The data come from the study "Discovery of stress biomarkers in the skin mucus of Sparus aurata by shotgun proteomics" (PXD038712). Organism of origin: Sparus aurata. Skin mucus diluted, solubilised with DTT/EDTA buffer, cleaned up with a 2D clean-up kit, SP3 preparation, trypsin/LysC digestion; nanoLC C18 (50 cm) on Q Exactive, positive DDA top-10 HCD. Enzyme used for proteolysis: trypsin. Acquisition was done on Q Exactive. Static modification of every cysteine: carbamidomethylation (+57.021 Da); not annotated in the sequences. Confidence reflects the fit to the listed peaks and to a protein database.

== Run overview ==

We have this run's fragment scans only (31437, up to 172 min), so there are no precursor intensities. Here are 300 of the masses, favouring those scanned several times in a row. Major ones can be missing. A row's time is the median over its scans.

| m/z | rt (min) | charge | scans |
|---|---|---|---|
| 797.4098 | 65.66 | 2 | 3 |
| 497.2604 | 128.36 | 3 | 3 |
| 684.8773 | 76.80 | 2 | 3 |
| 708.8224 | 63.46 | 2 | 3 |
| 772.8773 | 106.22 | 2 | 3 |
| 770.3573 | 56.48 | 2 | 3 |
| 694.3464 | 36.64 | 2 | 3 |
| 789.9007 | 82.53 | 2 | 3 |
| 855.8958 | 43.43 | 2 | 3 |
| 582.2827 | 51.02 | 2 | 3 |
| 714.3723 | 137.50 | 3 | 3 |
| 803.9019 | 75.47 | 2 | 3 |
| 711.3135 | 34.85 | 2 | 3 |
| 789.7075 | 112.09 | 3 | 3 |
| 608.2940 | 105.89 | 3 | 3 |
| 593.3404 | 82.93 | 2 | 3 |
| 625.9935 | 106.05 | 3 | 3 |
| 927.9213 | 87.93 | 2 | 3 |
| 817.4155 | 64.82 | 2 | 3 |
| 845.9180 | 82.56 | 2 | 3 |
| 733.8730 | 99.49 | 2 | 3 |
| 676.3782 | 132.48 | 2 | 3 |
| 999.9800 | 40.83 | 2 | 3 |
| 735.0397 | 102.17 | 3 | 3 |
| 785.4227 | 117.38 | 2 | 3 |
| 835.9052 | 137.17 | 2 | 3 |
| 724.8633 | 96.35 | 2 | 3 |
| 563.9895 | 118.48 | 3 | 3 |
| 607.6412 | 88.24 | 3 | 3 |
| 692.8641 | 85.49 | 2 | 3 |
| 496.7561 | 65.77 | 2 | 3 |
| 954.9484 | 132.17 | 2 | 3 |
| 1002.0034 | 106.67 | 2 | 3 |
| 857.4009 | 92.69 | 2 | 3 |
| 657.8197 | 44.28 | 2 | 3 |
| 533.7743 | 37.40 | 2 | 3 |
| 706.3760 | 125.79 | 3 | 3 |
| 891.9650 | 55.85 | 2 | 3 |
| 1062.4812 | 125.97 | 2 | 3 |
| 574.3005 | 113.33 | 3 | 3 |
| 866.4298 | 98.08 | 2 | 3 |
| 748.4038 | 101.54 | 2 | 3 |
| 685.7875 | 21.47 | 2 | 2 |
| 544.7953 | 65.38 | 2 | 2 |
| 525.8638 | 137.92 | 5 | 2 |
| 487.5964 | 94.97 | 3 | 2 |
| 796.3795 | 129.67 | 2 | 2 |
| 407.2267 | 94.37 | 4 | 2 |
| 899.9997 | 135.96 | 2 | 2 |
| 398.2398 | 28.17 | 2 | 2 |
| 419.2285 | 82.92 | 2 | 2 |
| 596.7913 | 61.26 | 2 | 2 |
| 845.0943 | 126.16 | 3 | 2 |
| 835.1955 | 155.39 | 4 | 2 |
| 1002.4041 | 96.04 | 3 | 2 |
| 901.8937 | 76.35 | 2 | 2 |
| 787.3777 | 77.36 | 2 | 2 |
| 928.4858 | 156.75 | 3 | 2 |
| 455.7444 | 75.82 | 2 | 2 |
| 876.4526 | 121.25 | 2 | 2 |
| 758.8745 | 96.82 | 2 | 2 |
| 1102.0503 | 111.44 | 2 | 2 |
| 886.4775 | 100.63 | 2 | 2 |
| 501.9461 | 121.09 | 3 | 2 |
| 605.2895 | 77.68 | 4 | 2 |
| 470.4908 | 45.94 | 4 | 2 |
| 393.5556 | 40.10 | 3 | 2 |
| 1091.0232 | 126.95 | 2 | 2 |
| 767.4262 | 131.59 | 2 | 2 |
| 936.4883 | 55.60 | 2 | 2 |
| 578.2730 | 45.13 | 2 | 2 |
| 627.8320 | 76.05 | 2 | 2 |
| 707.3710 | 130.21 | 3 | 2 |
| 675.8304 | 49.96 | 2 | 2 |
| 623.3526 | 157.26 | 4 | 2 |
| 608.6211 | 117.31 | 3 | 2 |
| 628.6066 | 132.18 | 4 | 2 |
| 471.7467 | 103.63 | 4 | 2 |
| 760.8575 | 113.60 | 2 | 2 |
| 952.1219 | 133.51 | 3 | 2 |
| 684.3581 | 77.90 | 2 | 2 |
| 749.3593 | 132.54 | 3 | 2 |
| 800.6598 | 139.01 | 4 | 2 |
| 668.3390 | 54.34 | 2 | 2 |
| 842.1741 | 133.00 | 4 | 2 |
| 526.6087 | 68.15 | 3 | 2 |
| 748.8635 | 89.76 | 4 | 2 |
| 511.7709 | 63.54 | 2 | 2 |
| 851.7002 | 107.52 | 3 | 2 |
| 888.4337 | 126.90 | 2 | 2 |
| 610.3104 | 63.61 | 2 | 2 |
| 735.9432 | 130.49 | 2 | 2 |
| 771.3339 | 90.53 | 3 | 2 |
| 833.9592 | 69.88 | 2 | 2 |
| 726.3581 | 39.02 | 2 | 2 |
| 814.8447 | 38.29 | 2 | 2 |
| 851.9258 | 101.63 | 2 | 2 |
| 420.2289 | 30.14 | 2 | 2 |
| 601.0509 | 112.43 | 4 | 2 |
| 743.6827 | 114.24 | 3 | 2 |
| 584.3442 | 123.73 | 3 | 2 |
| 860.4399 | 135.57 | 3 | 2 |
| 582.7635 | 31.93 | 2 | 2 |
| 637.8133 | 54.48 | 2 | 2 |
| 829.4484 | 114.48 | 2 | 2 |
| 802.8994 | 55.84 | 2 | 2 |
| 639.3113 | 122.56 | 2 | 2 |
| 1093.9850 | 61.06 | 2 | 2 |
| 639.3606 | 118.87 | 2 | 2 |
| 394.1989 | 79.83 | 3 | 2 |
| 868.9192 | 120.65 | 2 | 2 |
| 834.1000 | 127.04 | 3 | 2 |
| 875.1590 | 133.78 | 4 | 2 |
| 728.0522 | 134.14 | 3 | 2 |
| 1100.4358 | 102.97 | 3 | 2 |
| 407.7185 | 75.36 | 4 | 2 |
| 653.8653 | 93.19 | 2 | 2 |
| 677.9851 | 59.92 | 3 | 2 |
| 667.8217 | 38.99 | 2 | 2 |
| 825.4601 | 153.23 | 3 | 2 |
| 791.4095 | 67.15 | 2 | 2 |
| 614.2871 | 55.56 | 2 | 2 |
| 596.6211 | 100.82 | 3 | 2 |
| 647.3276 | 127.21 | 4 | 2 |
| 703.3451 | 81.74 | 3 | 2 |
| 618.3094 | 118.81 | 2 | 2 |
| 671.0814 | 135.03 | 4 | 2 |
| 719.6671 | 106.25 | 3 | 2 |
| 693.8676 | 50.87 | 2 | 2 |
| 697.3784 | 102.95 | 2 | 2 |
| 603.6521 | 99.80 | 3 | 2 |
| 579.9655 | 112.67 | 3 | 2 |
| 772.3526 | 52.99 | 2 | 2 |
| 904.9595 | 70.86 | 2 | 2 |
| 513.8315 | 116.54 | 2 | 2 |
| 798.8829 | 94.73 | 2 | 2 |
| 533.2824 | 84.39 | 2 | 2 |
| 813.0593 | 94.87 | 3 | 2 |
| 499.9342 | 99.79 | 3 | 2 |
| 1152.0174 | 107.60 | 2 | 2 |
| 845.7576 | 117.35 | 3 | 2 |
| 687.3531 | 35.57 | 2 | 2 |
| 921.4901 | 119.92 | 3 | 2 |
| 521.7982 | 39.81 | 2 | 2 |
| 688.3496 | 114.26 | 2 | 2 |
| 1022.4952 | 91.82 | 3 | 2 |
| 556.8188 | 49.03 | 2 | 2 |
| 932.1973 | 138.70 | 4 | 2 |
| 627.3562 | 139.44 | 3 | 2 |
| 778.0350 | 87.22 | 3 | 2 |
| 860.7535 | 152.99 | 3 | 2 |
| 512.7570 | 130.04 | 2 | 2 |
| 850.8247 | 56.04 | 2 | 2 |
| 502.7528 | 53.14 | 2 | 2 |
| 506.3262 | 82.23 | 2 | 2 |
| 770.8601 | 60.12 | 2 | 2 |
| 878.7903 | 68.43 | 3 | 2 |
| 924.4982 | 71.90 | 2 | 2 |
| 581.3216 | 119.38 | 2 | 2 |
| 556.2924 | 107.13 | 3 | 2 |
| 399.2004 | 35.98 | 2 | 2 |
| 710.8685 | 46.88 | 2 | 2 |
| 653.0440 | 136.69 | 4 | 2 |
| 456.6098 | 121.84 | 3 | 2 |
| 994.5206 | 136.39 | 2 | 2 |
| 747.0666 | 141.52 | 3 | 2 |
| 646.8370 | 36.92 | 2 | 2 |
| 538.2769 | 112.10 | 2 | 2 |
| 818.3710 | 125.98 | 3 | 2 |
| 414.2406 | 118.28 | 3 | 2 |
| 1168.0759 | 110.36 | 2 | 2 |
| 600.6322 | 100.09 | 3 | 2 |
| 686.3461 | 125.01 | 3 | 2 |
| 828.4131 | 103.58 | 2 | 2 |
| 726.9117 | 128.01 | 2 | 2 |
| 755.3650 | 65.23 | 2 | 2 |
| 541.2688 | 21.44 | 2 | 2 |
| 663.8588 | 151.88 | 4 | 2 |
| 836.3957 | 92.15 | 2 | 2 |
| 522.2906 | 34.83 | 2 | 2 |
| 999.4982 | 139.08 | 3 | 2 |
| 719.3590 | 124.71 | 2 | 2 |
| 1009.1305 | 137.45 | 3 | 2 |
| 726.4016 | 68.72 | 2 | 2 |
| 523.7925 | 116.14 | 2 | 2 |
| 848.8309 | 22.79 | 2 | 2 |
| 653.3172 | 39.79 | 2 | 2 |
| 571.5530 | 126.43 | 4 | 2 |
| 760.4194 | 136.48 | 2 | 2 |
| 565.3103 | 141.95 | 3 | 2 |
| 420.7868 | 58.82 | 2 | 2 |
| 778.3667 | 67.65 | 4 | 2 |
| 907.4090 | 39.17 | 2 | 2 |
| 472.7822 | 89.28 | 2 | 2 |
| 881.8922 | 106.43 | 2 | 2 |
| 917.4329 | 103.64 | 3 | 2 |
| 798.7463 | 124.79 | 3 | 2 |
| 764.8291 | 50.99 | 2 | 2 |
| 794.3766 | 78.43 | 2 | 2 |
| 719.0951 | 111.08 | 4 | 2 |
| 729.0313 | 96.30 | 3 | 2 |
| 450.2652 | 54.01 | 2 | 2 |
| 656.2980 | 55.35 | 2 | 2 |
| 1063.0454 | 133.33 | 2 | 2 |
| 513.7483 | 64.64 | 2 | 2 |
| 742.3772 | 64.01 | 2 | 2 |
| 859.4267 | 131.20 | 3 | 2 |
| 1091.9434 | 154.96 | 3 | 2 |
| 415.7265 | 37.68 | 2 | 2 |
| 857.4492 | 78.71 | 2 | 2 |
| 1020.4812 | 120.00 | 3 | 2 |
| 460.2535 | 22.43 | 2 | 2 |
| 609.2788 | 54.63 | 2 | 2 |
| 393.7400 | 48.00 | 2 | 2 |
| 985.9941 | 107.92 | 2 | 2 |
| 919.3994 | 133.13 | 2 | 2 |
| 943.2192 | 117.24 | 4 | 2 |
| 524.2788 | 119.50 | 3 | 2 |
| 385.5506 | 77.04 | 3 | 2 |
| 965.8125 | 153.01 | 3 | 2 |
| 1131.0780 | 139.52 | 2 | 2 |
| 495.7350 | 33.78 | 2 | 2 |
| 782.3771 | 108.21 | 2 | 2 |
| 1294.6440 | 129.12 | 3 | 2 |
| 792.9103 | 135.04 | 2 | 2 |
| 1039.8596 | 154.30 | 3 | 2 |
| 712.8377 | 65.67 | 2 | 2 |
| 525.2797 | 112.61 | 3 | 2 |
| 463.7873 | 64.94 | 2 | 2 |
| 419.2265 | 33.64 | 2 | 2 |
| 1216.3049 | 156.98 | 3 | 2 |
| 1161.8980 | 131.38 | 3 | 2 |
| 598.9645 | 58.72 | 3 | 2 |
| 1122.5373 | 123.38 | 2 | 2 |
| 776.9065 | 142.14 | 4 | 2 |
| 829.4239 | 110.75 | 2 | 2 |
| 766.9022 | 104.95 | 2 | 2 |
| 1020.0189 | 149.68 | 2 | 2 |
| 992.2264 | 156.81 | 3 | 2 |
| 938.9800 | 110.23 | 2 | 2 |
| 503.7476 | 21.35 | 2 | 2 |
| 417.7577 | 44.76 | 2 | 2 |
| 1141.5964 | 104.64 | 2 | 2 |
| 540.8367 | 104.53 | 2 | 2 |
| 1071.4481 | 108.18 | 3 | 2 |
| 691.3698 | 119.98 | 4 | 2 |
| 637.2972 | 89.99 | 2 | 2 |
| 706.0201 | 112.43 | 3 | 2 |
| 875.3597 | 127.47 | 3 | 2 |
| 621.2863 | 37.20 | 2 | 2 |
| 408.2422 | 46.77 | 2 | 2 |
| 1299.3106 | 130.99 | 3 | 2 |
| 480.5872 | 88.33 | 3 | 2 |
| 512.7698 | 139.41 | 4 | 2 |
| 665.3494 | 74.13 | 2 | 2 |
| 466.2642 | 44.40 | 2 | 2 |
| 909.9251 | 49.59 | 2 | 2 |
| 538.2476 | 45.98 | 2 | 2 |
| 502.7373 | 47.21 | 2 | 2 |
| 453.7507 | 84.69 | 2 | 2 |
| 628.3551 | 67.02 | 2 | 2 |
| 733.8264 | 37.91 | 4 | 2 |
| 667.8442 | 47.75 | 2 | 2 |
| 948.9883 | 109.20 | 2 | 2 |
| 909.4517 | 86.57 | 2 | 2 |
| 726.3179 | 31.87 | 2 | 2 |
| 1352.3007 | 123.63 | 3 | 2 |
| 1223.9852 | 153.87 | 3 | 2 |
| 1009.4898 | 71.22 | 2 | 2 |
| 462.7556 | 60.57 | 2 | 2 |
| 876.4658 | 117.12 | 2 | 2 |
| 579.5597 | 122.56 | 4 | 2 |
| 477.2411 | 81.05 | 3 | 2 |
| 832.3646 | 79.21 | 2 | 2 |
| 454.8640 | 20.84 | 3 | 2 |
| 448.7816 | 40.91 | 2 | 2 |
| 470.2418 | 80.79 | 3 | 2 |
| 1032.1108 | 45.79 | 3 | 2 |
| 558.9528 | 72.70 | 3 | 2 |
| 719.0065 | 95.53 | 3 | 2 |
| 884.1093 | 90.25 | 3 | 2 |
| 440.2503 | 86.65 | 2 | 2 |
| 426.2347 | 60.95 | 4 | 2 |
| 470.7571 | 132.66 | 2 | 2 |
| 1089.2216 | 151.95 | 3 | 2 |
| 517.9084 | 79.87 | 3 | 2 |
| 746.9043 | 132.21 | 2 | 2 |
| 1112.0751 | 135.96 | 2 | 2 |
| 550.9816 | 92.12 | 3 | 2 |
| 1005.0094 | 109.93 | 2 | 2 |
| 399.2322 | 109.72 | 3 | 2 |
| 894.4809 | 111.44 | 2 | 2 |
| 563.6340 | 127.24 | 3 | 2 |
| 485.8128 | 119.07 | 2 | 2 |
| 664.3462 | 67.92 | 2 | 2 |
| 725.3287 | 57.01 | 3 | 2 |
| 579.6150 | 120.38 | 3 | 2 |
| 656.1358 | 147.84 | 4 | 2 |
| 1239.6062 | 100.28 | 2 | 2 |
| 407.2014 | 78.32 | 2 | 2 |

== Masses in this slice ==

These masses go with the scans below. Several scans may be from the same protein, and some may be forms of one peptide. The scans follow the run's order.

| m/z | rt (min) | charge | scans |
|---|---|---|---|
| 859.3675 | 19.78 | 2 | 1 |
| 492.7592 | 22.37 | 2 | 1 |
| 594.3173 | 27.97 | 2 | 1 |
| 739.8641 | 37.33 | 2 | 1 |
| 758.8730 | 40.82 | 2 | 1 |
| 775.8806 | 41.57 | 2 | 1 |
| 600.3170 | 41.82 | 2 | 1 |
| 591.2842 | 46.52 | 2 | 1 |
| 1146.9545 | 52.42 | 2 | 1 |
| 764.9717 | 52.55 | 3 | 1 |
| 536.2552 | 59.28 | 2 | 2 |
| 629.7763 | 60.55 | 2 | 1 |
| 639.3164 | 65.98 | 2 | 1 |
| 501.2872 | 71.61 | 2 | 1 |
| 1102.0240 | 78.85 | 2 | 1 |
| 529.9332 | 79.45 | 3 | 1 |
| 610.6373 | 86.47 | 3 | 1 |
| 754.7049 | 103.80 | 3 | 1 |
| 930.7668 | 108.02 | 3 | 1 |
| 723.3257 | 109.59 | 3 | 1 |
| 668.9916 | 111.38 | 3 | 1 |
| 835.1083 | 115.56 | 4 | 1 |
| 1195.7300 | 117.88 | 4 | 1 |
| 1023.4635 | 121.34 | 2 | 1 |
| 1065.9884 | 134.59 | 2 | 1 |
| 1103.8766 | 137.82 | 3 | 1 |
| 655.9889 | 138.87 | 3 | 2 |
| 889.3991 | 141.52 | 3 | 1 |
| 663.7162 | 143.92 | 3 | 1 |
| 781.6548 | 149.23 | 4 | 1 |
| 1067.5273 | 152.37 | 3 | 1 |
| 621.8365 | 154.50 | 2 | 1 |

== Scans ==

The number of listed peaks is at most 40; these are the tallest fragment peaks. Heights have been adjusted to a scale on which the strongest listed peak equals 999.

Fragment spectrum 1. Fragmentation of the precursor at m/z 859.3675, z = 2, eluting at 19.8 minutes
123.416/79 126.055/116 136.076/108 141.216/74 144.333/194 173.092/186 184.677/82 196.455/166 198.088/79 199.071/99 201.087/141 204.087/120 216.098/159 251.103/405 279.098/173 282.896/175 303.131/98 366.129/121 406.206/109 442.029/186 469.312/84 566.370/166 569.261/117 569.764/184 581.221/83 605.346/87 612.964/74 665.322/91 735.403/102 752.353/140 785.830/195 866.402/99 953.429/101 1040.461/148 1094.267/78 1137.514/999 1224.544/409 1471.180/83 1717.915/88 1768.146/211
Peptide: DYSQSPSSNSGTTSGSR
Est. probability: 99%
From: Vasodilator stimulated phosphoprotein a (VASP, A0A671TTK8)
Interpreted peaks: 1137.514 [y(12)], 1224.544 [y(13)], 251.103 [a(2)], 279.098 [b(2)], 216.098 [int(SQ)], 1040.461 [y(11)], 752.353 [y(8)], 366.129 [b(3)], 569.261 [y(12)++], 406.206 [y(4)], 136.076 [imm Y], 953.429 [y(10)], 866.402 [y(9)], 303.131 [int(SQS)], 665.322 [y(7)], 581.221 [b(5)], 198.088 [int(SQ-H2O)]

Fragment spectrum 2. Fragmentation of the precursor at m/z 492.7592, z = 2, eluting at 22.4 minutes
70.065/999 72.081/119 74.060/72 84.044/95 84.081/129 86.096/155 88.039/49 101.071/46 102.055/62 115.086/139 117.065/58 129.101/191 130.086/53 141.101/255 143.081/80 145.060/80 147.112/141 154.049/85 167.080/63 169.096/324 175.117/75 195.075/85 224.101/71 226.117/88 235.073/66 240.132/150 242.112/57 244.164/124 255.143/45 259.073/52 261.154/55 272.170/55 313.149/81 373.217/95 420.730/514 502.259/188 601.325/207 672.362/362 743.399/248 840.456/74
Peptide: GSPAAVETPR
Est. probability: 99%
From: Nuclear pore complex protein Nup98-Nup96 (NUP98, A0A671V005)
Interpreted peaks: 70.065 [imm P], 420.730 [y(8)++], 672.362 [y(6)], 169.096 [int(PA)], 141.101 [int(PA-CO)], 743.399 [y(7)], 601.325 [y(5)], 502.259 [y(4)], 240.132 [int(PAA)], 115.086 [int(AA-CO)], 72.081 [imm V], 84.044 [imm E-H2O], 373.217 [y(3)], 313.149 [b(4)], 143.081 [int(AA)], 145.060 [b(2)], 175.117 [y(1)], 840.456 [y(8)], 74.060 [imm T], 224.101 [b(3)-H2O], 102.055 [imm E], 117.065 [a(2)], 242.112 [b(3)], 272.170 [y(2)], 255.143 [y(2)-NH3]

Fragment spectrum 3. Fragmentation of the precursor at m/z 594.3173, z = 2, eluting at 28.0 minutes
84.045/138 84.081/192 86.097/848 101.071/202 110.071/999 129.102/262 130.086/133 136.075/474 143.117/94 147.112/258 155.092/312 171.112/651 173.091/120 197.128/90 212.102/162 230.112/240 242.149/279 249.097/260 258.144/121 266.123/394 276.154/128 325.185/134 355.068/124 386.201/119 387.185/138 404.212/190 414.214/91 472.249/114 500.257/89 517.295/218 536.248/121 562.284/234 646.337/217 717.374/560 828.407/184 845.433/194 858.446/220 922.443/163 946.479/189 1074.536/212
Peptide: LGATQAEIQEK
Est. probability: 99%
From: FinTRIM family, member 83 (ftr83, A0A671U860)
Interpreted peaks: 86.097 [imm L/I], 171.112 [b(2)], 717.374 [y(6)], 242.149 [b(3)], 129.102 [y(1)-H2O], 147.112 [y(1)], 230.112 [int(TQ)], 517.295 [y(4)], 646.337 [y(5)], 1074.536 [y(10)], 101.071 [imm Q], 845.433 [y(7)], 84.081 [imm K-NH3], 404.212 [y(3)], 946.479 [y(8)], 828.407 [y(7)-NH3], 212.102 [int(TQ-H2O)], 387.185 [y(3)-NH3], 84.045 [imm E-H2O], 325.185 [b(4)-H2O], 130.086 [y(1)-NH3], 276.154 [y(2)], 258.144 [y(2)-H2O], 173.091 [int(AT)], 386.201 [y(3)-H2O], 143.117 [a(2)], 414.214 [y(7)-H2O++], 500.257 [y(9)-H2O++]

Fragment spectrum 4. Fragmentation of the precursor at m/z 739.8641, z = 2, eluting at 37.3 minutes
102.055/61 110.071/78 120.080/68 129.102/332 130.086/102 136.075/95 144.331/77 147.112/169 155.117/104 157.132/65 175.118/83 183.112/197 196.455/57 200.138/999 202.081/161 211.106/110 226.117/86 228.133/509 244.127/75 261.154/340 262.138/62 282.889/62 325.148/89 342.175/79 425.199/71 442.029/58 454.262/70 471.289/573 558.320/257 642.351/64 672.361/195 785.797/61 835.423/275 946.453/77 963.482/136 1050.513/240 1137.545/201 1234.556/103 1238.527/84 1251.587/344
Peptide: NLNSSQYNSPINK
Est. probability: 99%
From: Nuclear pore complex protein Nup98-Nup96 (NUP98, A0A671V005)
Interpreted peaks: 200.138 [a(2)], 471.289 [y(4)], 228.133 [b(2)], 1251.587 [y(11)], 261.154 [y(2)], 129.102 [y(1)-H2O], 835.423 [y(7)], 558.320 [y(5)], 1050.513 [y(9)], 1137.545 [y(10)], 672.361 [y(6)], 147.112 [y(1)], 202.081 [int(NS)], 963.482 [y(8)], 211.106 [b(2)-NH3], 1234.556 [y(11)-NH3], 130.086 [y(1)-NH3], 136.075 [imm Y], 325.148 [b(3)-NH3], 342.175 [b(3)], 946.453 [y(8)-NH3], 244.127 [y(2)-NH3], 454.262 [y(4)-NH3]

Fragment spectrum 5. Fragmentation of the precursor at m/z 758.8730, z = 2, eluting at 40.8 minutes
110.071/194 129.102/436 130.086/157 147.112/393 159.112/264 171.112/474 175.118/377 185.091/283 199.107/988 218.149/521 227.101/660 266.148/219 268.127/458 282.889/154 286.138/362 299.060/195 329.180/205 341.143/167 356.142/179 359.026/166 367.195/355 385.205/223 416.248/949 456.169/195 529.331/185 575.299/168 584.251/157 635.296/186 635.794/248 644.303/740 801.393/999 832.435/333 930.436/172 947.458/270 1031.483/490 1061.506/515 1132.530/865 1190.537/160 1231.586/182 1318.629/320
Peptide: TPSVTTEPEEVEAK
Est. probability: 99%
From: RNA binding motif protein 27 (RBM27, A0A671UY20)
Interpreted peaks: 801.393 [y(7)], 199.107 [b(2)], 1132.530 [y(10)], 227.101 [int(EP)], 218.149 [y(2)], 1031.483 [y(9)], 171.112 [a(2)], 268.127 [b(3)-H2O], 129.102 [y(1)-H2O], 147.112 [y(1)], 286.138 [b(3)], 367.195 [b(4)-H2O], 1318.629 [y(12)], 185.091 [int(PS)], 385.205 [b(4)], 329.180 [y(3)-H2O], 1231.586 [y(11)], 356.142 [int(EPE)], 930.436 [y(8)], 575.299 [y(5)], 130.086 [y(1)-NH3], 584.251 [int(PEEVE)]
Probably co-isolated: DDPENDSSELPTAK, 2+, precursor 759.33. Ions: 416.248 [y(4)], 529.331 [y(5)], 832.435 [y(8)], 947.458 [y(9)], 1061.506 [y(10)]

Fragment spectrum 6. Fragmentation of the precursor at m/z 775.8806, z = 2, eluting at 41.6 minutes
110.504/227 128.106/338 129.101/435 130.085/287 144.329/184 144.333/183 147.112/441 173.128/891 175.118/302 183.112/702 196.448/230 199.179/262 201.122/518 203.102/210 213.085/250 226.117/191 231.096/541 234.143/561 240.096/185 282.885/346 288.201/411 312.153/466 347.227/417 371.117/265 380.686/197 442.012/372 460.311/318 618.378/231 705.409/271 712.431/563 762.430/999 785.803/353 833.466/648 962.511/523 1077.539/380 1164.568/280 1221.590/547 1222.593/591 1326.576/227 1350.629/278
Peptide: VTEGSDEAGSGTLLSK
Est. probability: 99%
From: NACHT domain-containing protein (A0A671Y4N1)
Interpreted peaks: 762.430 [y(8)], 173.128 [a(2)], 183.112 [b(2)-H2O], 833.466 [y(9)], 1222.593 [y(13) M+1], 234.143 [y(2)], 1221.590 [y(13)], 231.096 [int(TE)], 962.511 [y(10)], 201.122 [b(2)], 312.153 [b(3)-H2O], 147.112 [y(1)], 129.101 [y(1)-H2O], 347.227 [y(3)], 1077.539 [y(11)], 460.311 [y(4)], 130.085 [y(1)-NH3], 1164.568 [y(12)], 1350.629 [y(14)], 705.409 [y(7)], 213.085 [int(TE-H2O)], 618.378 [y(6)], 203.102 [int(TE-CO)]

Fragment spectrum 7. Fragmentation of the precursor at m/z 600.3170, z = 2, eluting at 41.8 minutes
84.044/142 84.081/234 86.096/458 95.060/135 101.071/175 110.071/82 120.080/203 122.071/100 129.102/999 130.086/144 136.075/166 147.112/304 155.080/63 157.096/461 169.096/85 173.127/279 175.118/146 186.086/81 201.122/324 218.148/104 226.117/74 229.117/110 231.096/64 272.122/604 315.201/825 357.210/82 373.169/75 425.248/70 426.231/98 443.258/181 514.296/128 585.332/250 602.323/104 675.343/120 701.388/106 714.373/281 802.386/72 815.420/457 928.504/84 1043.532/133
Peptide: GVDLTEAAQPAK
Est. probability: 99%
From: small monomeric GTPase (RAB5A, A0A671V0R9)
Interpreted peaks: 129.102 [a(2)], 315.201 [y(3)], 272.122 [b(3)], 157.096 [b(2)], 86.096 [imm L/I], 815.420 [y(8)], 201.122 [y(2)-NH3], 147.112 [y(1)], 714.373 [y(7)], 585.332 [y(6)], 84.081 [imm K-NH3], 443.258 [y(4)], 101.071 [imm Q], 130.086 [y(1)-NH3], 84.044 [imm E-H2O], 1043.532 [y(10)], 514.296 [y(5)], 229.117 [int(DL)], 218.148 [y(2)], 426.231 [y(4)-NH3], 169.096 [int(PA)], 928.504 [y(9)], 373.169 [int(TEAA)], 226.117 [int(QP)], 425.248 [y(4)-H2O], 231.096 [int(TE)]

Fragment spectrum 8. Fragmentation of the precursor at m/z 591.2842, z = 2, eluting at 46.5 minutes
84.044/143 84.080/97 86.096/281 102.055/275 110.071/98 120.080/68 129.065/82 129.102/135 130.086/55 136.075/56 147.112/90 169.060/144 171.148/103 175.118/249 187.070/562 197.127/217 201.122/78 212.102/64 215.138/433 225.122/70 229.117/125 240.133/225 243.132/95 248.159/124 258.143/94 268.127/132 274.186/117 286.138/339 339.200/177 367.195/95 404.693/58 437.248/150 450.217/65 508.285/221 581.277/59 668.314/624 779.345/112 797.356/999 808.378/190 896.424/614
Peptide: EIEPNFSDTK via the M+2 peak
Est. probability: 90%
From: Arpin (ARPIN, A0A671VWE3)
Interpreted peaks: 215.138 [a(2)], 86.096 [imm L/I], 102.055 [a(1)], 808.378 [y(7)], 84.044 [imm E-H2O], 129.102 [y(1)-H2O], 248.159 [y(2)], 84.080 [imm K-NH3], 243.132 [b(2)], 147.112 [y(1)], 225.122 [b(2)-H2O], 120.080 [imm F], 450.217 [y(4)], 581.277 [parent-H2O++], 404.693 [y(7)++], 130.086 [y(1)-NH3]

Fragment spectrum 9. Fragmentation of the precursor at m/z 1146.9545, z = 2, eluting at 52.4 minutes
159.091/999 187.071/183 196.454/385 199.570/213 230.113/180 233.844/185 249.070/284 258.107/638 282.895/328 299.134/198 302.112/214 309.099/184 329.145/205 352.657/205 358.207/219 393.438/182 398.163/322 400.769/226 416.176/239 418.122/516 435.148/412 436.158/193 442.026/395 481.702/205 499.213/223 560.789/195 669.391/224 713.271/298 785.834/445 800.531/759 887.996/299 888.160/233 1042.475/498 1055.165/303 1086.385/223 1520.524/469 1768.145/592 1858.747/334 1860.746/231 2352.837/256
Peptide: ADAASTQKPGDGEGAEEDEWDD
Est. probability: 90%
From: Arpin (ARPIN, A0A671VWE3)
Interpreted peaks: 159.091 [imm W], 258.107 [b(3)], 1042.475 [b(11)], 1520.524 [y(14)], 435.148 [y(3)], 1858.747 [b(19)], 398.163 [b(5)-H2O], 249.070 [y(2)], 416.176 [b(5)], 499.213 [b(6)-H2O], 358.207 [int(TQK)], 329.145 [b(4)], 187.071 [b(2)], 230.113 [a(3)]

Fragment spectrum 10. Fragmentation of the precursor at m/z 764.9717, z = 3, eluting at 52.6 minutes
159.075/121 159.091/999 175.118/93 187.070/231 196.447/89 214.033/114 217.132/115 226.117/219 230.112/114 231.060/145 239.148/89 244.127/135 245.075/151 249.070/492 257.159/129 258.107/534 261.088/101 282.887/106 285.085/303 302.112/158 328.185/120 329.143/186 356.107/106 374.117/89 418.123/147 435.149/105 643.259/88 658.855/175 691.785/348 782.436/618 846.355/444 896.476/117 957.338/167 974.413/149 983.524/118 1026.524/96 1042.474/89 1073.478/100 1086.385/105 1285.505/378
Same neutral mass as scan 9, at another charge and at about the same time. Recurring here: that scan's b(2), b(3), b(4), b(11), y(2) and y(3).
Peptide: ADAASTQKPGDGEGAEEDEWDD
Est. probability: 90%
From: Arpin (ARPIN, A0A671VWE3)
Interpreted peaks: 159.091 [imm W], 258.107 [b(3)], 249.070 [y(2)], 187.070 [b(2)], 329.143 [b(4)], 231.060 [y(2)-H2O], 159.075 [a(2)], 230.112 [a(3)], 356.107 [int(EED-H2O)], 435.149 [y(3)], 1042.474 [b(11)], 374.117 [int(EED)]

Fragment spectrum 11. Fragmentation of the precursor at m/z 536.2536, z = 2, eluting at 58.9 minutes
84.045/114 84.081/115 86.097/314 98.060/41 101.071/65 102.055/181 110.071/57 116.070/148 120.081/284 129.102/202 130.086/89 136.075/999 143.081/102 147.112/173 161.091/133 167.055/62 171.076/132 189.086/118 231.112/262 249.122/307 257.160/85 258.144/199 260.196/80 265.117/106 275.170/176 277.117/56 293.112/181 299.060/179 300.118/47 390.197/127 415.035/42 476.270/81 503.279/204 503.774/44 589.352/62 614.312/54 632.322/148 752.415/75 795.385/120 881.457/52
Peptide: EFYELDQK
Est. probability: 99%
From: Phosphomannomutase (PMM2, A0A671UVY5)
Interpreted peaks: 136.075 [imm Y], 86.097 [imm L/I], 249.122 [a(2)], 120.081 [imm F], 503.279 [y(4)], 129.102 [y(1)-H2O], 258.144 [y(2)-NH3], 102.055 [a(1)], 293.112 [int(YE)], 275.170 [y(2)], 147.112 [y(1)], 632.322 [y(5)], 390.197 [y(3)], 795.385 [y(6)], 84.081 [imm K-NH3], 84.045 [imm E-H2O], 265.117 [int(YE-CO)], 130.086 [y(1)-NH3], 257.160 [y(2)-H2O], 101.071 [imm Q], 277.117 [b(2)], 614.312 [y(5)-H2O]

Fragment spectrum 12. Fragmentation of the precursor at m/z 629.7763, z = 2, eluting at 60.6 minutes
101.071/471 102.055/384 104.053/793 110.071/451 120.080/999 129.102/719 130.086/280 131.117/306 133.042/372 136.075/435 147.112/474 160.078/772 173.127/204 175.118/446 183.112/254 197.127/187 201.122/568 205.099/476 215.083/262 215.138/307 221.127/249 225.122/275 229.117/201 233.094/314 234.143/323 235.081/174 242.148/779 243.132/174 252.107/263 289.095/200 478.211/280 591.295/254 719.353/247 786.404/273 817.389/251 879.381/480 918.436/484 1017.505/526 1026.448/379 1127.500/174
Peptide: MTFCQLDESK
Est. probability: 99%
From: FinTRIM family, member 83 (ftr83, A0A671U860)
Interpreted peaks: 120.080 [imm F], 104.053 [imm M], 129.102 [y(1)-H2O], 879.381 [y(7)], 205.099 [a(2)], 147.112 [y(1)], 101.071 [imm Q], 102.055 [imm E], 1026.448 [y(8)], 133.042 [imm C(cam)], 234.143 [y(2)], 233.094 [b(2)], 478.211 [y(4)], 130.086 [y(1)-NH3], 215.083 [b(2)-H2O], 591.295 [y(5)], 719.353 [y(6)], 1127.500 [y(9)]

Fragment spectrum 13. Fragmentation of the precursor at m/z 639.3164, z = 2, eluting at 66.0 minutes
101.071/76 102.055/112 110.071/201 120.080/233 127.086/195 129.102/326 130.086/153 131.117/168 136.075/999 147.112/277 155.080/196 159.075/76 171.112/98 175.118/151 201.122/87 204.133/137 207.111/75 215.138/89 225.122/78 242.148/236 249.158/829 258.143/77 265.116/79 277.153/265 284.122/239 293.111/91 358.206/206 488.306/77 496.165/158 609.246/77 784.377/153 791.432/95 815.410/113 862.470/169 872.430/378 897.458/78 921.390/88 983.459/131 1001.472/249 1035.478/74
Peptide: LYEGPDDLVEK
Est. probability: 99%
From: Receptor (TNFRSF)-interacting serine-threonine kinase 1, like (ripk1l, A0A671Y7F5)
Interpreted peaks: 136.075 [imm Y], 249.158 [a(2)], 872.430 [y(8)], 129.102 [y(1)-H2O], 147.112 [y(1)], 277.153 [b(2)], 1001.472 [y(9)], 284.122 [int(EGP)], 155.080 [int(GP)], 127.086 [int(GP-CO)], 130.086 [y(1)-NH3], 983.459 [y(9)-H2O], 815.410 [y(7)], 102.055 [imm E], 293.111 [int(YE)], 265.116 [int(YE-CO)], 258.143 [y(2)-H2O], 488.306 [y(4)]

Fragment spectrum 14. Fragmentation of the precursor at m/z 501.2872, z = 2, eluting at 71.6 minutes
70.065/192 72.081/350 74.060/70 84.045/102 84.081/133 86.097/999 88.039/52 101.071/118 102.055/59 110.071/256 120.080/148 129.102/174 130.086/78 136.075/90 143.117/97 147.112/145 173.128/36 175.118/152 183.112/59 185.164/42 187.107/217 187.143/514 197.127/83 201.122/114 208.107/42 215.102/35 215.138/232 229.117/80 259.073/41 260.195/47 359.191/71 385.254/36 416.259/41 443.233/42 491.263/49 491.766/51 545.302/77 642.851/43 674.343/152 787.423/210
Peptide: TLIEELQR
Est. probability: 99%
From: Vasodilator stimulated phosphoprotein a (VASP, A0A671TTK8)
Interpreted peaks: 86.097 [imm L/I], 187.143 [a(2)], 215.138 [b(2)], 787.423 [y(6)], 674.343 [y(5)], 175.118 [y(1)], 101.071 [imm Q], 84.045 [imm E-H2O], 197.127 [b(2)-H2O], 545.302 [y(4)], 74.060 [a(1)], 102.055 [imm E], 416.259 [y(3)]

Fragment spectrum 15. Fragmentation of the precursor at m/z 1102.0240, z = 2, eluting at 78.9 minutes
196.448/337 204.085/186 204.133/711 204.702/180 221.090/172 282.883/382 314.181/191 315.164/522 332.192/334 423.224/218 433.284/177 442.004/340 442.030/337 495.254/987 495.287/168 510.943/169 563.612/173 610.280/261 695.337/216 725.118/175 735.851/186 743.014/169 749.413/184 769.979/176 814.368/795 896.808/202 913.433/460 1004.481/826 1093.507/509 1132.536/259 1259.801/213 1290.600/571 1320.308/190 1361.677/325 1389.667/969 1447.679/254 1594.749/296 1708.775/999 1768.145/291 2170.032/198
Peptide: YGVQADRVDQSAVGFDYQGK
Est. probability: 90%
From: Cortactin (CTTN, A0A671XRS5)
Interpreted peaks: 1708.775 [b(16)], 495.254 [y(4)], 1389.667 [b(13)], 1004.481 [b(9)], 814.368 [y(7)], 204.133 [y(2)], 1290.600 [b(12)], 315.164 [y(3)-NH3], 1093.507 [parent-NH3++], 913.433 [y(8)], 332.192 [y(3)], 1361.677 [a(13)], 610.280 [y(5)], 1132.536 [b(10)], 695.337 [b(13)++], 314.181 [y(3)-H2O], 221.090 [b(2)]

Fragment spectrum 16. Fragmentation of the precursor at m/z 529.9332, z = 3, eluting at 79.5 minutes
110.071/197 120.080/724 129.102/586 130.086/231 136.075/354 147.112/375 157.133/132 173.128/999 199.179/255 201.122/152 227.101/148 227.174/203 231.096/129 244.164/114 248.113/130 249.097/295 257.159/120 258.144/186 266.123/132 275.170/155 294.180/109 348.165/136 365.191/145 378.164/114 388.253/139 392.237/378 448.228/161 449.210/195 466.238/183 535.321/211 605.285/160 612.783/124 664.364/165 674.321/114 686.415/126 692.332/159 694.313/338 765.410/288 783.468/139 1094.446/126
Peptide: QHVTPEMTEFLQK
Est. probability: 99%
From: Phosphomannomutase (PMM2, A0A671UVY5)
Interpreted peaks: 173.128 [int(VT-CO)], 120.080 [imm F], 129.102 [y(1)-H2O], 147.112 [y(1)], 249.097 [b(2)-NH3], 765.410 [y(6)], 130.086 [y(1)-NH3], 535.321 [y(4)], 110.071 [imm H], 449.210 [b(4)-NH3], 258.144 [y(2)-NH3], 466.238 [b(4)], 664.364 [y(5)], 448.228 [b(4)-H2O], 692.332 [b(6)], 275.170 [y(2)], 201.122 [int(VT)], 227.101 [int(PE)], 365.191 [b(3)], 388.253 [y(3)], 348.165 [b(3)-NH3], 266.123 [b(2)], 248.113 [b(2)-H2O], 231.096 [int(TE)], 257.159 [y(2)-H2O], 674.321 [b(6)-H2O], 378.164 [int(TEF)]

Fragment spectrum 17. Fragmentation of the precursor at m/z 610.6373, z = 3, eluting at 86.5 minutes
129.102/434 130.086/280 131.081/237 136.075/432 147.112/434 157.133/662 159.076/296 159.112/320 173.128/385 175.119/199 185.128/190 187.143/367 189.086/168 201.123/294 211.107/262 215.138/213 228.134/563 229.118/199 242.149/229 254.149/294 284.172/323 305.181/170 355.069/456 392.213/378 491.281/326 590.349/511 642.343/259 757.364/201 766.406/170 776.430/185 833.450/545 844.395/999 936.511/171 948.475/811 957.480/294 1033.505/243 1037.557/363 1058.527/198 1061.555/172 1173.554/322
Peptide: VQTSLQDTISDLNMHK
Est. probability: 99%
From: Nuclear pore complex protein Nup98-Nup96 (NUP98, A0A671V005)
Interpreted peaks: 844.395 [y(7)], 228.134 [b(2)], 129.102 [y(1)-H2O], 147.112 [y(1)], 284.172 [y(2)], 1173.554 [y(10)], 957.480 [y(8)], 130.086 [y(1)-NH3], 211.107 [b(2)-NH3], 642.343 [y(5)], 757.364 [y(6)], 1058.527 [y(9)]
Probably co-isolated: GTLDGWVVSSAK, 2+, precursor 610.32. Ions: 159.076 [b(2)], 305.181 [y(3)], 392.213 [y(4)], 491.281 [y(5)], 590.349 [y(6)], 776.430 [y(7)], 833.450 [y(8)], 948.475 [y(9)], 1061.555 [y(10)]

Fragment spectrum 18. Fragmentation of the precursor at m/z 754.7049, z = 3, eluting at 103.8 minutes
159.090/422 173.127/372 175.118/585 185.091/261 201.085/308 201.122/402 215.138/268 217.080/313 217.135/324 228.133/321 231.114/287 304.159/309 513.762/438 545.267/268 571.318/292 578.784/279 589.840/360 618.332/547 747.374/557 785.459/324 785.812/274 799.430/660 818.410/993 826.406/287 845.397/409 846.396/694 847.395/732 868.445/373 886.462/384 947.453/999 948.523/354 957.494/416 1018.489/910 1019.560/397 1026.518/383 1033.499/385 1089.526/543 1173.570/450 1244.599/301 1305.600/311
Peptide: TRLEALDSASEAAEAEWREK
Est. probability: 99%
From: Clathrin light chain (CLTB, A0A671URV8)
Interpreted peaks: 947.453 [y(7)], 818.410 [y(6)], 1018.489 [y(8)], 846.396 [y(15)++], 799.430 [b(7)], 747.374 [y(5)], 618.332 [y(4)], 1089.526 [y(9)], 1173.570 [b(11)], 513.762 [b(10)-H2O++], 159.090 [imm W], 957.494 [b(9)], 886.462 [b(8)], 1026.518 [b(10)-H2O], 868.445 [b(8)-H2O], 217.080 [int(SE)], 1305.600 [y(11)], 201.085 [int(EA)], 1244.599 [b(12)], 571.318 [b(5)], 545.267 [y(9)++]

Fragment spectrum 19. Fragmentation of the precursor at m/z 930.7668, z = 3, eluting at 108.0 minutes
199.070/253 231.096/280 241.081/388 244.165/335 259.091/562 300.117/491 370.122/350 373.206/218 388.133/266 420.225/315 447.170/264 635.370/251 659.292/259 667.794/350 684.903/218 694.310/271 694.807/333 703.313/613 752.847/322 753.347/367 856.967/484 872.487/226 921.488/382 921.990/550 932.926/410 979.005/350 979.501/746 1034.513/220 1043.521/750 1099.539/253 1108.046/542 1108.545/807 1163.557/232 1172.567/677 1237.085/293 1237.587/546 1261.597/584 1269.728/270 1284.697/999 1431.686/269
Peptide: TSEEEEEDESQEVLQRPLEICLK
Est. probability: 99%
From: Nuclear pore complex protein Nup98-Nup96 (NUP98, A0A671V005)
Interpreted peaks: 1108.545 [y(18)++ M+1], 1043.521 [y(17)++], 979.501 [y(16)++ M+1], 1172.567 [y(19)++], 921.990 [y(15)++ M+1], 1237.587 [y(20)++ M+1], 1108.046 [y(18)++], 300.117 [b(3)-H2O], 856.967 [y(14)++], 921.488 [y(15)++], 370.122 [int(EEE-H2O)], 979.005 [y(16)++], 420.225 [y(3)], 1237.085 [y(20)++], 1269.728 [y(10)], 388.133 [int(EEE)], 447.170 [b(4)], 1099.539 [y(18)-NH3++], 635.370 [y(10)++], 1163.557 [y(19)-H2O++], 872.487 [y(7)], 1034.513 [y(17)-H2O++], 684.903 [y(11)++]

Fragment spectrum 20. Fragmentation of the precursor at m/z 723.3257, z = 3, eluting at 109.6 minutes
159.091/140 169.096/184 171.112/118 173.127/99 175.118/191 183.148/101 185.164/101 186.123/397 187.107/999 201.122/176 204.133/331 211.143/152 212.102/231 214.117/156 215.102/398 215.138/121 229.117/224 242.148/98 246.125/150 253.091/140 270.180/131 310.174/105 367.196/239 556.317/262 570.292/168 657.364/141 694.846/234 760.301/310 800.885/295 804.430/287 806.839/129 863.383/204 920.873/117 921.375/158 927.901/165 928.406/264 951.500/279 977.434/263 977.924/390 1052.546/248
Peptide: DVVEINNFREDCYFYGK
Est. probability: 90%
From: Rapunzel 5 (rpz5, A0A671W2N1)
Interpreted peaks: 187.107 [a(2)], 215.102 [b(2)], 186.123 [y(2)-H2O], 204.133 [y(2)], 928.406 [y(14)++ M+1], 977.434 [y(15)++], 367.196 [y(3)], 863.383 [y(13)++], 927.901 [y(14)++], 806.839 [y(12)++]

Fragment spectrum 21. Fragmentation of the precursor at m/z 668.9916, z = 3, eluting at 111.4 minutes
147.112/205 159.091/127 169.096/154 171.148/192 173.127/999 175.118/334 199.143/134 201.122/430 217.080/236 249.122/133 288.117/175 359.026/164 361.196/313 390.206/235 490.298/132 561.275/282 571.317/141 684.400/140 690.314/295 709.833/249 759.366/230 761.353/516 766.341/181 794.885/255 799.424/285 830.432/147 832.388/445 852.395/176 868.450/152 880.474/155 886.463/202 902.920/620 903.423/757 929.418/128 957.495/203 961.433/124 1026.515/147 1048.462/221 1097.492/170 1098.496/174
Against scan 18, this peptide measures about 257.14 Da lighter. The peaks in common include scan 18's b(5), b(7), b(8) and b(9). Moved by the same mass: scan 18's y(4) to 361.196 (y(2) here), y(6) to 561.275 (y(4) here), y(7) to 690.314 (y(5) here), y(8) to 761.353 (y(6) here), y(9) to 832.388 (y(7) here).
Peptide: TRLEALDSASEAAEAEWR
Est. probability: 99%
From: Clathrin light chain (CLTB, A0A671URV8)
Interpreted peaks: 761.353 [y(6)], 832.388 [y(7)], 175.118 [y(1)], 361.196 [y(2)], 690.314 [y(5)], 799.424 [b(7)], 561.275 [y(4)], 1048.462 [y(9)], 957.495 [b(9)], 886.463 [b(8)], 288.117 [int(ASE)], 868.450 [b(8)-H2O], 1026.515 [b(10)-H2O], 571.317 [b(5)], 684.400 [b(6)], 159.091 [imm W], 961.433 [y(8)]

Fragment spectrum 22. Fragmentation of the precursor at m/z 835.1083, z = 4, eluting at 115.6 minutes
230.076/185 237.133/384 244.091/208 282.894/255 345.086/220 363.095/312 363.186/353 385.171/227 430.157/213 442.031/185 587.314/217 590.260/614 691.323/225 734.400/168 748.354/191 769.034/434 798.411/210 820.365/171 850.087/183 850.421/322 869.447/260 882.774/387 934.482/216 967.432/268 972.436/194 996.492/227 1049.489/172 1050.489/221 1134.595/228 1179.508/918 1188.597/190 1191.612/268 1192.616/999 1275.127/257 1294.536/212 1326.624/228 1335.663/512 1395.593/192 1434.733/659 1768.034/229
Peptide: AAAGQSVNVAVNDEADDWETDPDFENDVSEK
Est. probability: 90%
From: Cortactin (CTTN, A0A671XRS5)
Interpreted peaks: 1179.508 [y(10)], 590.260 [y(10)++], 363.186 [y(3)], 967.432 [y(8)], 869.447 [b(10)], 1326.624 [b(14)], 691.323 [y(6)], 430.157 [int(NDEA)], 1294.536 [y(11)], 798.411 [b(9)], 1395.593 [y(12)], 820.365 [y(7)]

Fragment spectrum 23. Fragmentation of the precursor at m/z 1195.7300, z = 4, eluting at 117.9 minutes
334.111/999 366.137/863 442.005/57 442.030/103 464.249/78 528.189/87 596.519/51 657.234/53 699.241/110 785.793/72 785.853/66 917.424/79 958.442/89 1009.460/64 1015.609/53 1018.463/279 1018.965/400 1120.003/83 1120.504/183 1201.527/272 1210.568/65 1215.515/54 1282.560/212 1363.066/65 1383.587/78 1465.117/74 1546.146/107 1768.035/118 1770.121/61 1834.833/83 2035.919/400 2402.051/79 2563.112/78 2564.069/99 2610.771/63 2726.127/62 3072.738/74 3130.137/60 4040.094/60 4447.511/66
Peptide: not identified

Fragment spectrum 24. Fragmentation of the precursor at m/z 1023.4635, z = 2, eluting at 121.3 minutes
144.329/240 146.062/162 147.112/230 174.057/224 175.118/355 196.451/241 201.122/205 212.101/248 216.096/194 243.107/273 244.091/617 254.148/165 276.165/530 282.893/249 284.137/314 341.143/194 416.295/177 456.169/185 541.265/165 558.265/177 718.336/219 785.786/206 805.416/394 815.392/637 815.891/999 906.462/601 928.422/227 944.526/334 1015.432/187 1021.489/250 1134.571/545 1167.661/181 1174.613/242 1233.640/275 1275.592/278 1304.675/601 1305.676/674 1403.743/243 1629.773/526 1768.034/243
Peptide: [Acetyl]-MQDPNEDTEWNDILRK
Est. probability: 90%
From: Phosducin-like protein 3 (PDCL3, A0A671W641)
Interpreted peaks: 815.891 [y(13)++ M+1], 815.392 [y(13)++], 1629.773 [y(13)], 944.526 [y(7)], 1174.613 [y(9)], 147.112 [y(1)], 928.422 [y(15)-NH3++], 174.057 [b(1)], 341.143 [int(QDP)], 456.169 [int(DPNE)], 416.295 [y(3)], 146.062 [a(1)]

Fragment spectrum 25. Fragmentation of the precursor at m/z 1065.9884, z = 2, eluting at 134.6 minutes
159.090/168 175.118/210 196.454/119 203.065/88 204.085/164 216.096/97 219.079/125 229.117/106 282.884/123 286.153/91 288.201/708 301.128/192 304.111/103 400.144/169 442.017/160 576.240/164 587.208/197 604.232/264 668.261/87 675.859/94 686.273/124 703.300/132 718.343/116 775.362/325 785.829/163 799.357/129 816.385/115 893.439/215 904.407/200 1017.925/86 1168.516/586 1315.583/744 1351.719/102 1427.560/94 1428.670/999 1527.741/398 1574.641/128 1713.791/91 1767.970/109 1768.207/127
Peptide: SDTNWVLFTYEGNSNDIR
Est. probability: 99%
From: Drebrin-like a (A0A671VT34)
Interpreted peaks: 1428.670 [y(12)], 1315.583 [y(11)], 288.201 [y(2)], 1168.516 [y(10)], 1527.741 [y(13)], 775.362 [y(7)], 604.232 [b(5)], 175.118 [y(1)], 904.407 [y(8)], 587.208 [b(5)-NH3], 301.128 [int(NW)], 400.144 [b(4)-H2O], 159.090 [imm W], 576.240 [a(5)], 703.300 [b(6)], 799.357 [b(7)-NH3], 686.273 [b(6)-NH3], 718.343 [y(6)], 816.385 [b(7)], 229.117 [int(DI)], 304.111 [b(3)], 216.096 [int(TN)], 286.153 [int(WV)], 203.065 [b(2)]

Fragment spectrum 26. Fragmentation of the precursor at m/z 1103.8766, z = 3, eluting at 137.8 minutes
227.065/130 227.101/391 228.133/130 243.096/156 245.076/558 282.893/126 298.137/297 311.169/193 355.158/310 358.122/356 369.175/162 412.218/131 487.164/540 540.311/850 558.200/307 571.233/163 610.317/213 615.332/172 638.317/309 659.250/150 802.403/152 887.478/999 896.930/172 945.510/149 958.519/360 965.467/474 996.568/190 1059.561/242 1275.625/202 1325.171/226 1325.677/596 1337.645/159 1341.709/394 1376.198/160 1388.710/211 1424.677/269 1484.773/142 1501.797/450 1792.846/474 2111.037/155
Peptide: unknown

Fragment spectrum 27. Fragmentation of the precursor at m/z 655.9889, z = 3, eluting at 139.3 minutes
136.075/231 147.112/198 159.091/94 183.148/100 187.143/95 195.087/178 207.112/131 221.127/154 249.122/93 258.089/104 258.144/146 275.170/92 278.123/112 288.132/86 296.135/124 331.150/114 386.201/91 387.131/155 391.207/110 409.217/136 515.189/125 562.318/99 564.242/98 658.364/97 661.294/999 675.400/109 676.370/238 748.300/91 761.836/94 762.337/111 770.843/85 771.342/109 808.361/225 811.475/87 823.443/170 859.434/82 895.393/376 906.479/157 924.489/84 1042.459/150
Peptide: GHTLPLGFTFSFPCEQK
Est. probability: 99%
From: Phosphotransferase (LOC115594786, A0A671VCB1)
Interpreted peaks: 661.294 [y(5)], 895.393 [y(7)], 676.370 [b(7)], 808.361 [y(6)], 147.112 [y(1)], 195.087 [b(2)], 823.443 [b(8)], 906.479 [b(9)-H2O], 387.131 [int(PCE)], 221.127 [int(FT-CO)], 1042.459 [y(8)], 258.144 [y(2)-NH3], 409.217 [b(4)], 515.189 [int(PCEQ)], 296.135 [b(3)], 331.150 [y(5)++], 278.123 [b(3)-H2O], 391.207 [b(4)-H2O], 258.089 [int(PC)], 564.242 [y(4)], 658.364 [b(7)-H2O], 249.122 [int(FT)], 275.170 [y(2)], 386.201 [y(3)-H2O], 924.489 [b(9)]

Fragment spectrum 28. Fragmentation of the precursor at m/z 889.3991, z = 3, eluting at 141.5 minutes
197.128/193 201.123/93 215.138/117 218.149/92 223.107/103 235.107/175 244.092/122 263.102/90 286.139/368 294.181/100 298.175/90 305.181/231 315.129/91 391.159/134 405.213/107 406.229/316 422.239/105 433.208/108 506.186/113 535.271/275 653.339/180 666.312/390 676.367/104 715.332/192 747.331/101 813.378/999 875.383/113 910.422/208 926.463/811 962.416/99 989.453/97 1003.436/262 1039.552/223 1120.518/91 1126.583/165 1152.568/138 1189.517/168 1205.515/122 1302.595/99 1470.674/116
Peptide: AVDFQDAQSYADDNSLLFMETSAK
Est. probability: 99%
From: small monomeric GTPase (RAB5A, A0A671V0R9)
Interpreted peaks: 813.378 [y(7)], 926.463 [y(8)], 666.312 [y(6)], 286.139 [b(3)], 406.229 [y(4)], 535.271 [y(5)], 305.181 [y(3)], 1039.552 [y(9)], 235.107 [int(YA)], 1126.583 [y(10)], 391.159 [int(DFQ)], 244.092 [int(QD)], 1470.674 [y(13)], 506.186 [int(DFQD)], 875.383 [b(8)], 433.208 [b(4)], 405.213 [a(4)], 747.331 [b(7)], 962.416 [b(9)], 201.123 [y(2)-NH3], 218.149 [y(2)], 315.129 [int(QDA)], 263.102 [int(DF)]

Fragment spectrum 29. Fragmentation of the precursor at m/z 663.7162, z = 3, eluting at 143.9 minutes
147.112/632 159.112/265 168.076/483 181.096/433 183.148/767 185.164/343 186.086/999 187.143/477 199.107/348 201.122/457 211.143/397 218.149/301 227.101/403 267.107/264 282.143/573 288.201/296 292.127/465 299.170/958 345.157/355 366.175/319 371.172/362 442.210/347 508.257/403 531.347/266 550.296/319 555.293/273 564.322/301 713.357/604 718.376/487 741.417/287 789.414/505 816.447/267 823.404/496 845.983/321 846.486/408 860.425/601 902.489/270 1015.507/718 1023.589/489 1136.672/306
Peptide: QGIPLCALINQHLSILAK
Est. probability: 90%
From: Phosducin-like protein 3 (PDCL3, A0A671W641)
Interpreted peaks: 186.086 [b(2)], 299.170 [b(3)], 147.112 [y(1)], 282.143 [b(3)-NH3], 1023.589 [y(9)], 168.076 [b(2)-H2O], 201.122 [y(2)-NH3], 846.486 [y(15)++ M+1], 371.172 [int(PLC)], 345.157 [int(LCA)], 442.210 [int(PLCA)], 845.983 [y(15)++], 1136.672 [y(10)], 218.149 [y(2)], 564.322 [y(15)+++], 555.293 [int(PLCAL)], 531.347 [y(5)]

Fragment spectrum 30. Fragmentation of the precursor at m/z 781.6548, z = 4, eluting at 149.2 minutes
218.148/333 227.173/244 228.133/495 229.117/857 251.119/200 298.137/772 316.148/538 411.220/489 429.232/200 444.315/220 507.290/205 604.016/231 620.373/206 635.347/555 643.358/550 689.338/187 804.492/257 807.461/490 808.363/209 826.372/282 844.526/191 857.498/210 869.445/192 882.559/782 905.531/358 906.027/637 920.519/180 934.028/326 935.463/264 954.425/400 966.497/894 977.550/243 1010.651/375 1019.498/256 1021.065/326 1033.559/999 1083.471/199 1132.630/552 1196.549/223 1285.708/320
Peptide: LDMEHSLQESSGPVNQDFVKPLLDLLAK
Est. probability: 90%
From: Rapunzel 5 (rpz5, A0A671W2N1)
Interpreted peaks: 229.117 [b(2)], 882.559 [y(8)], 807.461 [y(14)++], 954.425 [b(8)], 1010.651 [y(9)], 218.148 [y(2)], 1021.065 [y(19)++], 934.028 [y(17)++], 826.372 [b(7)], 977.550 [y(18)++], 604.016 [y(16)+++], 444.315 [y(4)], 808.363 [b(7)-H2O], 1083.471 [b(9)]

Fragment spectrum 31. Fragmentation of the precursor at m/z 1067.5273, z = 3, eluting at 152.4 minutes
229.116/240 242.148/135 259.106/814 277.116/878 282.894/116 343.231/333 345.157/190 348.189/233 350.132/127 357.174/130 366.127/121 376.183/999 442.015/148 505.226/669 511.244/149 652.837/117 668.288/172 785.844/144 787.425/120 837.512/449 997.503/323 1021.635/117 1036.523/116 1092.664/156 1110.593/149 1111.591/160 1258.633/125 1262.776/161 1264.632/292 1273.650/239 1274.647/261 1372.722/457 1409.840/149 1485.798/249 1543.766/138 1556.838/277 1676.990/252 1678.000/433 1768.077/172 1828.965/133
Peptide: [Acetyl]-SFVEYSDFIQDGDVAIVYLGHESLMPVK
Est. probability: 90%
From: tRNA (adenine(58)-N(1))-methyltransferase catalytic subunit TRMT61A (TRMT61A, A0A671XBG7)
Interpreted peaks: 376.183 [b(3)], 277.116 [b(2)], 259.106 [b(2)-H2O], 505.226 [b(4)], 1372.722 [y(12)], 343.231 [y(3)], 997.503 [y(9)], 1556.838 [y(14)], 1274.647 [y(11) M+1], 1485.798 [y(13)], 229.116 [int(VE)], 1273.650 [y(11)], 348.189 [a(3)], 668.288 [b(5)], 1111.591 [y(10) M+1], 1110.593 [y(10)], 242.148 [int(IQ)], 357.174 [int(IQD)], 350.132 [int(SDF)], 366.127 [int(YSD)]

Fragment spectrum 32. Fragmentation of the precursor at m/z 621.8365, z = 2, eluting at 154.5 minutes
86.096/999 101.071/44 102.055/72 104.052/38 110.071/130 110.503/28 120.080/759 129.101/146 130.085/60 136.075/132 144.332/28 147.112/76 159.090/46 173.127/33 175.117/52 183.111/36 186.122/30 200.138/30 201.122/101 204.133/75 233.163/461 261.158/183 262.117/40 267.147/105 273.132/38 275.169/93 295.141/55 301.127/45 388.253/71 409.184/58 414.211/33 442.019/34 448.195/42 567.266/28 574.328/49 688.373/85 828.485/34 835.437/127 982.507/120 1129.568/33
Peptide: IFFFNWLAGK
Est. probability: 99%
From: Rapunzel 5 (rpz5, A0A671W2N1)
Interpreted peaks: 86.096 [imm L/I], 120.080 [imm F], 233.163 [a(2)], 261.158 [b(2)], 129.101 [y(1)-H2O], 835.437 [y(7)], 982.507 [y(8)], 267.147 [int(FF-CO)], 275.169 [y(3)], 688.373 [y(6)], 147.112 [y(1)], 204.133 [y(2)], 388.253 [y(4)], 130.085 [y(1)-NH3], 409.184 [int(FFN)], 295.141 [int(FF)], 574.328 [y(5)], 159.090 [imm W], 301.127 [int(NW)], 448.195 [int(FNW)], 262.117 [int(FN)], 273.132 [int(NW-CO)], 1129.568 [y(9)], 414.211 [int(NWL)], 186.122 [y(2)-H2O]

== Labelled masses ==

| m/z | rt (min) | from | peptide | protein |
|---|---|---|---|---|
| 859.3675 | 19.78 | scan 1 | DYSQSPSSNSGTTSGSR | VASP |
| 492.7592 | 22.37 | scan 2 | GSPAAVETPR | NUP98 |
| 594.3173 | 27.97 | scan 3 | LGATQAEIQEK | ftr83 |
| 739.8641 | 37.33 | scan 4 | NLNSSQYNSPINK | NUP98 |
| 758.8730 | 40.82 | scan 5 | TPSVTTEPEEVEAK | RBM27 |
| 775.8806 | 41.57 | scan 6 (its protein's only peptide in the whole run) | VTEGSDEAGSGTLLSK | NACHT domain-containing protein (A0A671Y4N1) (rests on one peptide) |
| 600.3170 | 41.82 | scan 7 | GVDLTEAAQPAK | RAB5A |
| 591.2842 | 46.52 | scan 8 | EIEPNFSDTK via the M+2 peak | ARPIN |
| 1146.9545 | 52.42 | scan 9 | ADAASTQKPGDGEGAEEDEWDD | ARPIN |
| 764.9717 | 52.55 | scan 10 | ADAASTQKPGDGEGAEEDEWDD | ARPIN |
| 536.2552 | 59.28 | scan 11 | EFYELDQK | PMM2 |
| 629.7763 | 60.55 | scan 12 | MTFCQLDESK | ftr83 |
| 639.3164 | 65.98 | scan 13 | LYEGPDDLVEK | ripk1l |
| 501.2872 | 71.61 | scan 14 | TLIEELQR | VASP |
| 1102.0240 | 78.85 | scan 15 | YGVQADRVDQSAVGFDYQGK | CTTN |
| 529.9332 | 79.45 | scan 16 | QHVTPEMTEFLQK | PMM2 |
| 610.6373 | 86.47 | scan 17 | VQTSLQDTISDLNMHK | NUP98 |
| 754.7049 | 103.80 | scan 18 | TRLEALDSASEAAEAEWREK | CLTB |
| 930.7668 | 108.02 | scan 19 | TSEEEEEDESQEVLQRPLEICLK | NUP98 |
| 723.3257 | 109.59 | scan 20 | DVVEINNFREDCYFYGK | rpz5 |
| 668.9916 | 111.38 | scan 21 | TRLEALDSASEAAEAEWR | CLTB |
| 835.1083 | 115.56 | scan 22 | AAAGQSVNVAVNDEADDWETDPDFENDVSEK | CTTN |
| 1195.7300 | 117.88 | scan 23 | no label | - |
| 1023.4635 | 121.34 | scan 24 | [Acetyl]-MQDPNEDTEWNDILRK | PDCL3 |
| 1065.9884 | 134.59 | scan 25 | SDTNWVLFTYEGNSNDIR | Drebrin-like a (A0A671VT34) |
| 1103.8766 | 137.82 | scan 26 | no label | - |
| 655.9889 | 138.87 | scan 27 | GHTLPLGFTFSFPCEQK | Phosphotransferase (A0A671VCB1) |
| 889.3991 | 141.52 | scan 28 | AVDFQDAQSYADDNSLLFMETSAK | RAB5A |
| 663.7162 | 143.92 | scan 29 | QGIPLCALINQHLSILAK | PDCL3 |
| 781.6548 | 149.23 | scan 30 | LDMEHSLQESSGPVNQDFVKPLLDLLAK | rpz5 |
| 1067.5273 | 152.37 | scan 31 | [Acetyl]-SFVEYSDFIQDGDVAIVYLGHESLMPVK | TRMT61A |
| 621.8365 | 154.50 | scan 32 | IFFFNWLAGK | rpz5 |

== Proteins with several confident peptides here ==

- Scans 1 and 14: 2 peptides of Vasodilator stimulated phosphoprotein a (VASP, A0A671TTK8). These scans cover residues 323-339 and 381-388 of its 396 residues.
- Scans 2, 4, 17 and 19: 4 peptides of Nuclear pore complex protein Nup98-Nup96 (NUP98, A0A671V005). These scans cover residues 609-621, 678-693, 1082-1091 and 1221-1243 of its 1836 residues.
- Scans 3 and 12: 2 peptides of FinTRIM family, member 83 (ftr83, A0A671U860). These scans cover residues 217-227 and 381-390 of its 594 residues.
- Scans 7 and 28: 2 peptides of small monomeric GTPase (RAB5A, A0A671V0R9). These scans cover residues 143-166 and 199-210 of its 216 residues.
- Scans 8, 9 and 10: 2 peptides of Arpin (ARPIN, A0A671VWE3). These scans cover residues 80-89 and 204-225 of its 225 residues.
- Scans 11 and 16: 2 peptides of Phosphomannomutase (PMM2, A0A671UVY5). These scans cover residues 25-37 and 146-153 of its 250 residues.
- Scans 15 and 22: 2 peptides of Cortactin (CTTN, A0A671XRS5). These scans cover residues 16-46 and 173-192 of its 528 residues.
- Scans 18 and 21: 2 peptides of Clathrin light chain (CLTB, A0A671URV8). These scans cover residues 104-123 of its 221 residues.
- Scans 20, 30 and 32: 3 peptides of Rapunzel 5 (rpz5, A0A671W2N1). These scans cover residues 238-265, 283-292 and 366-382 of its 393 residues.
- Scans 24 and 29: 2 peptides of Phosducin-like protein 3 (PDCL3, A0A671W641). These scans cover residues 1-16 and 119-136 of its 238 residues.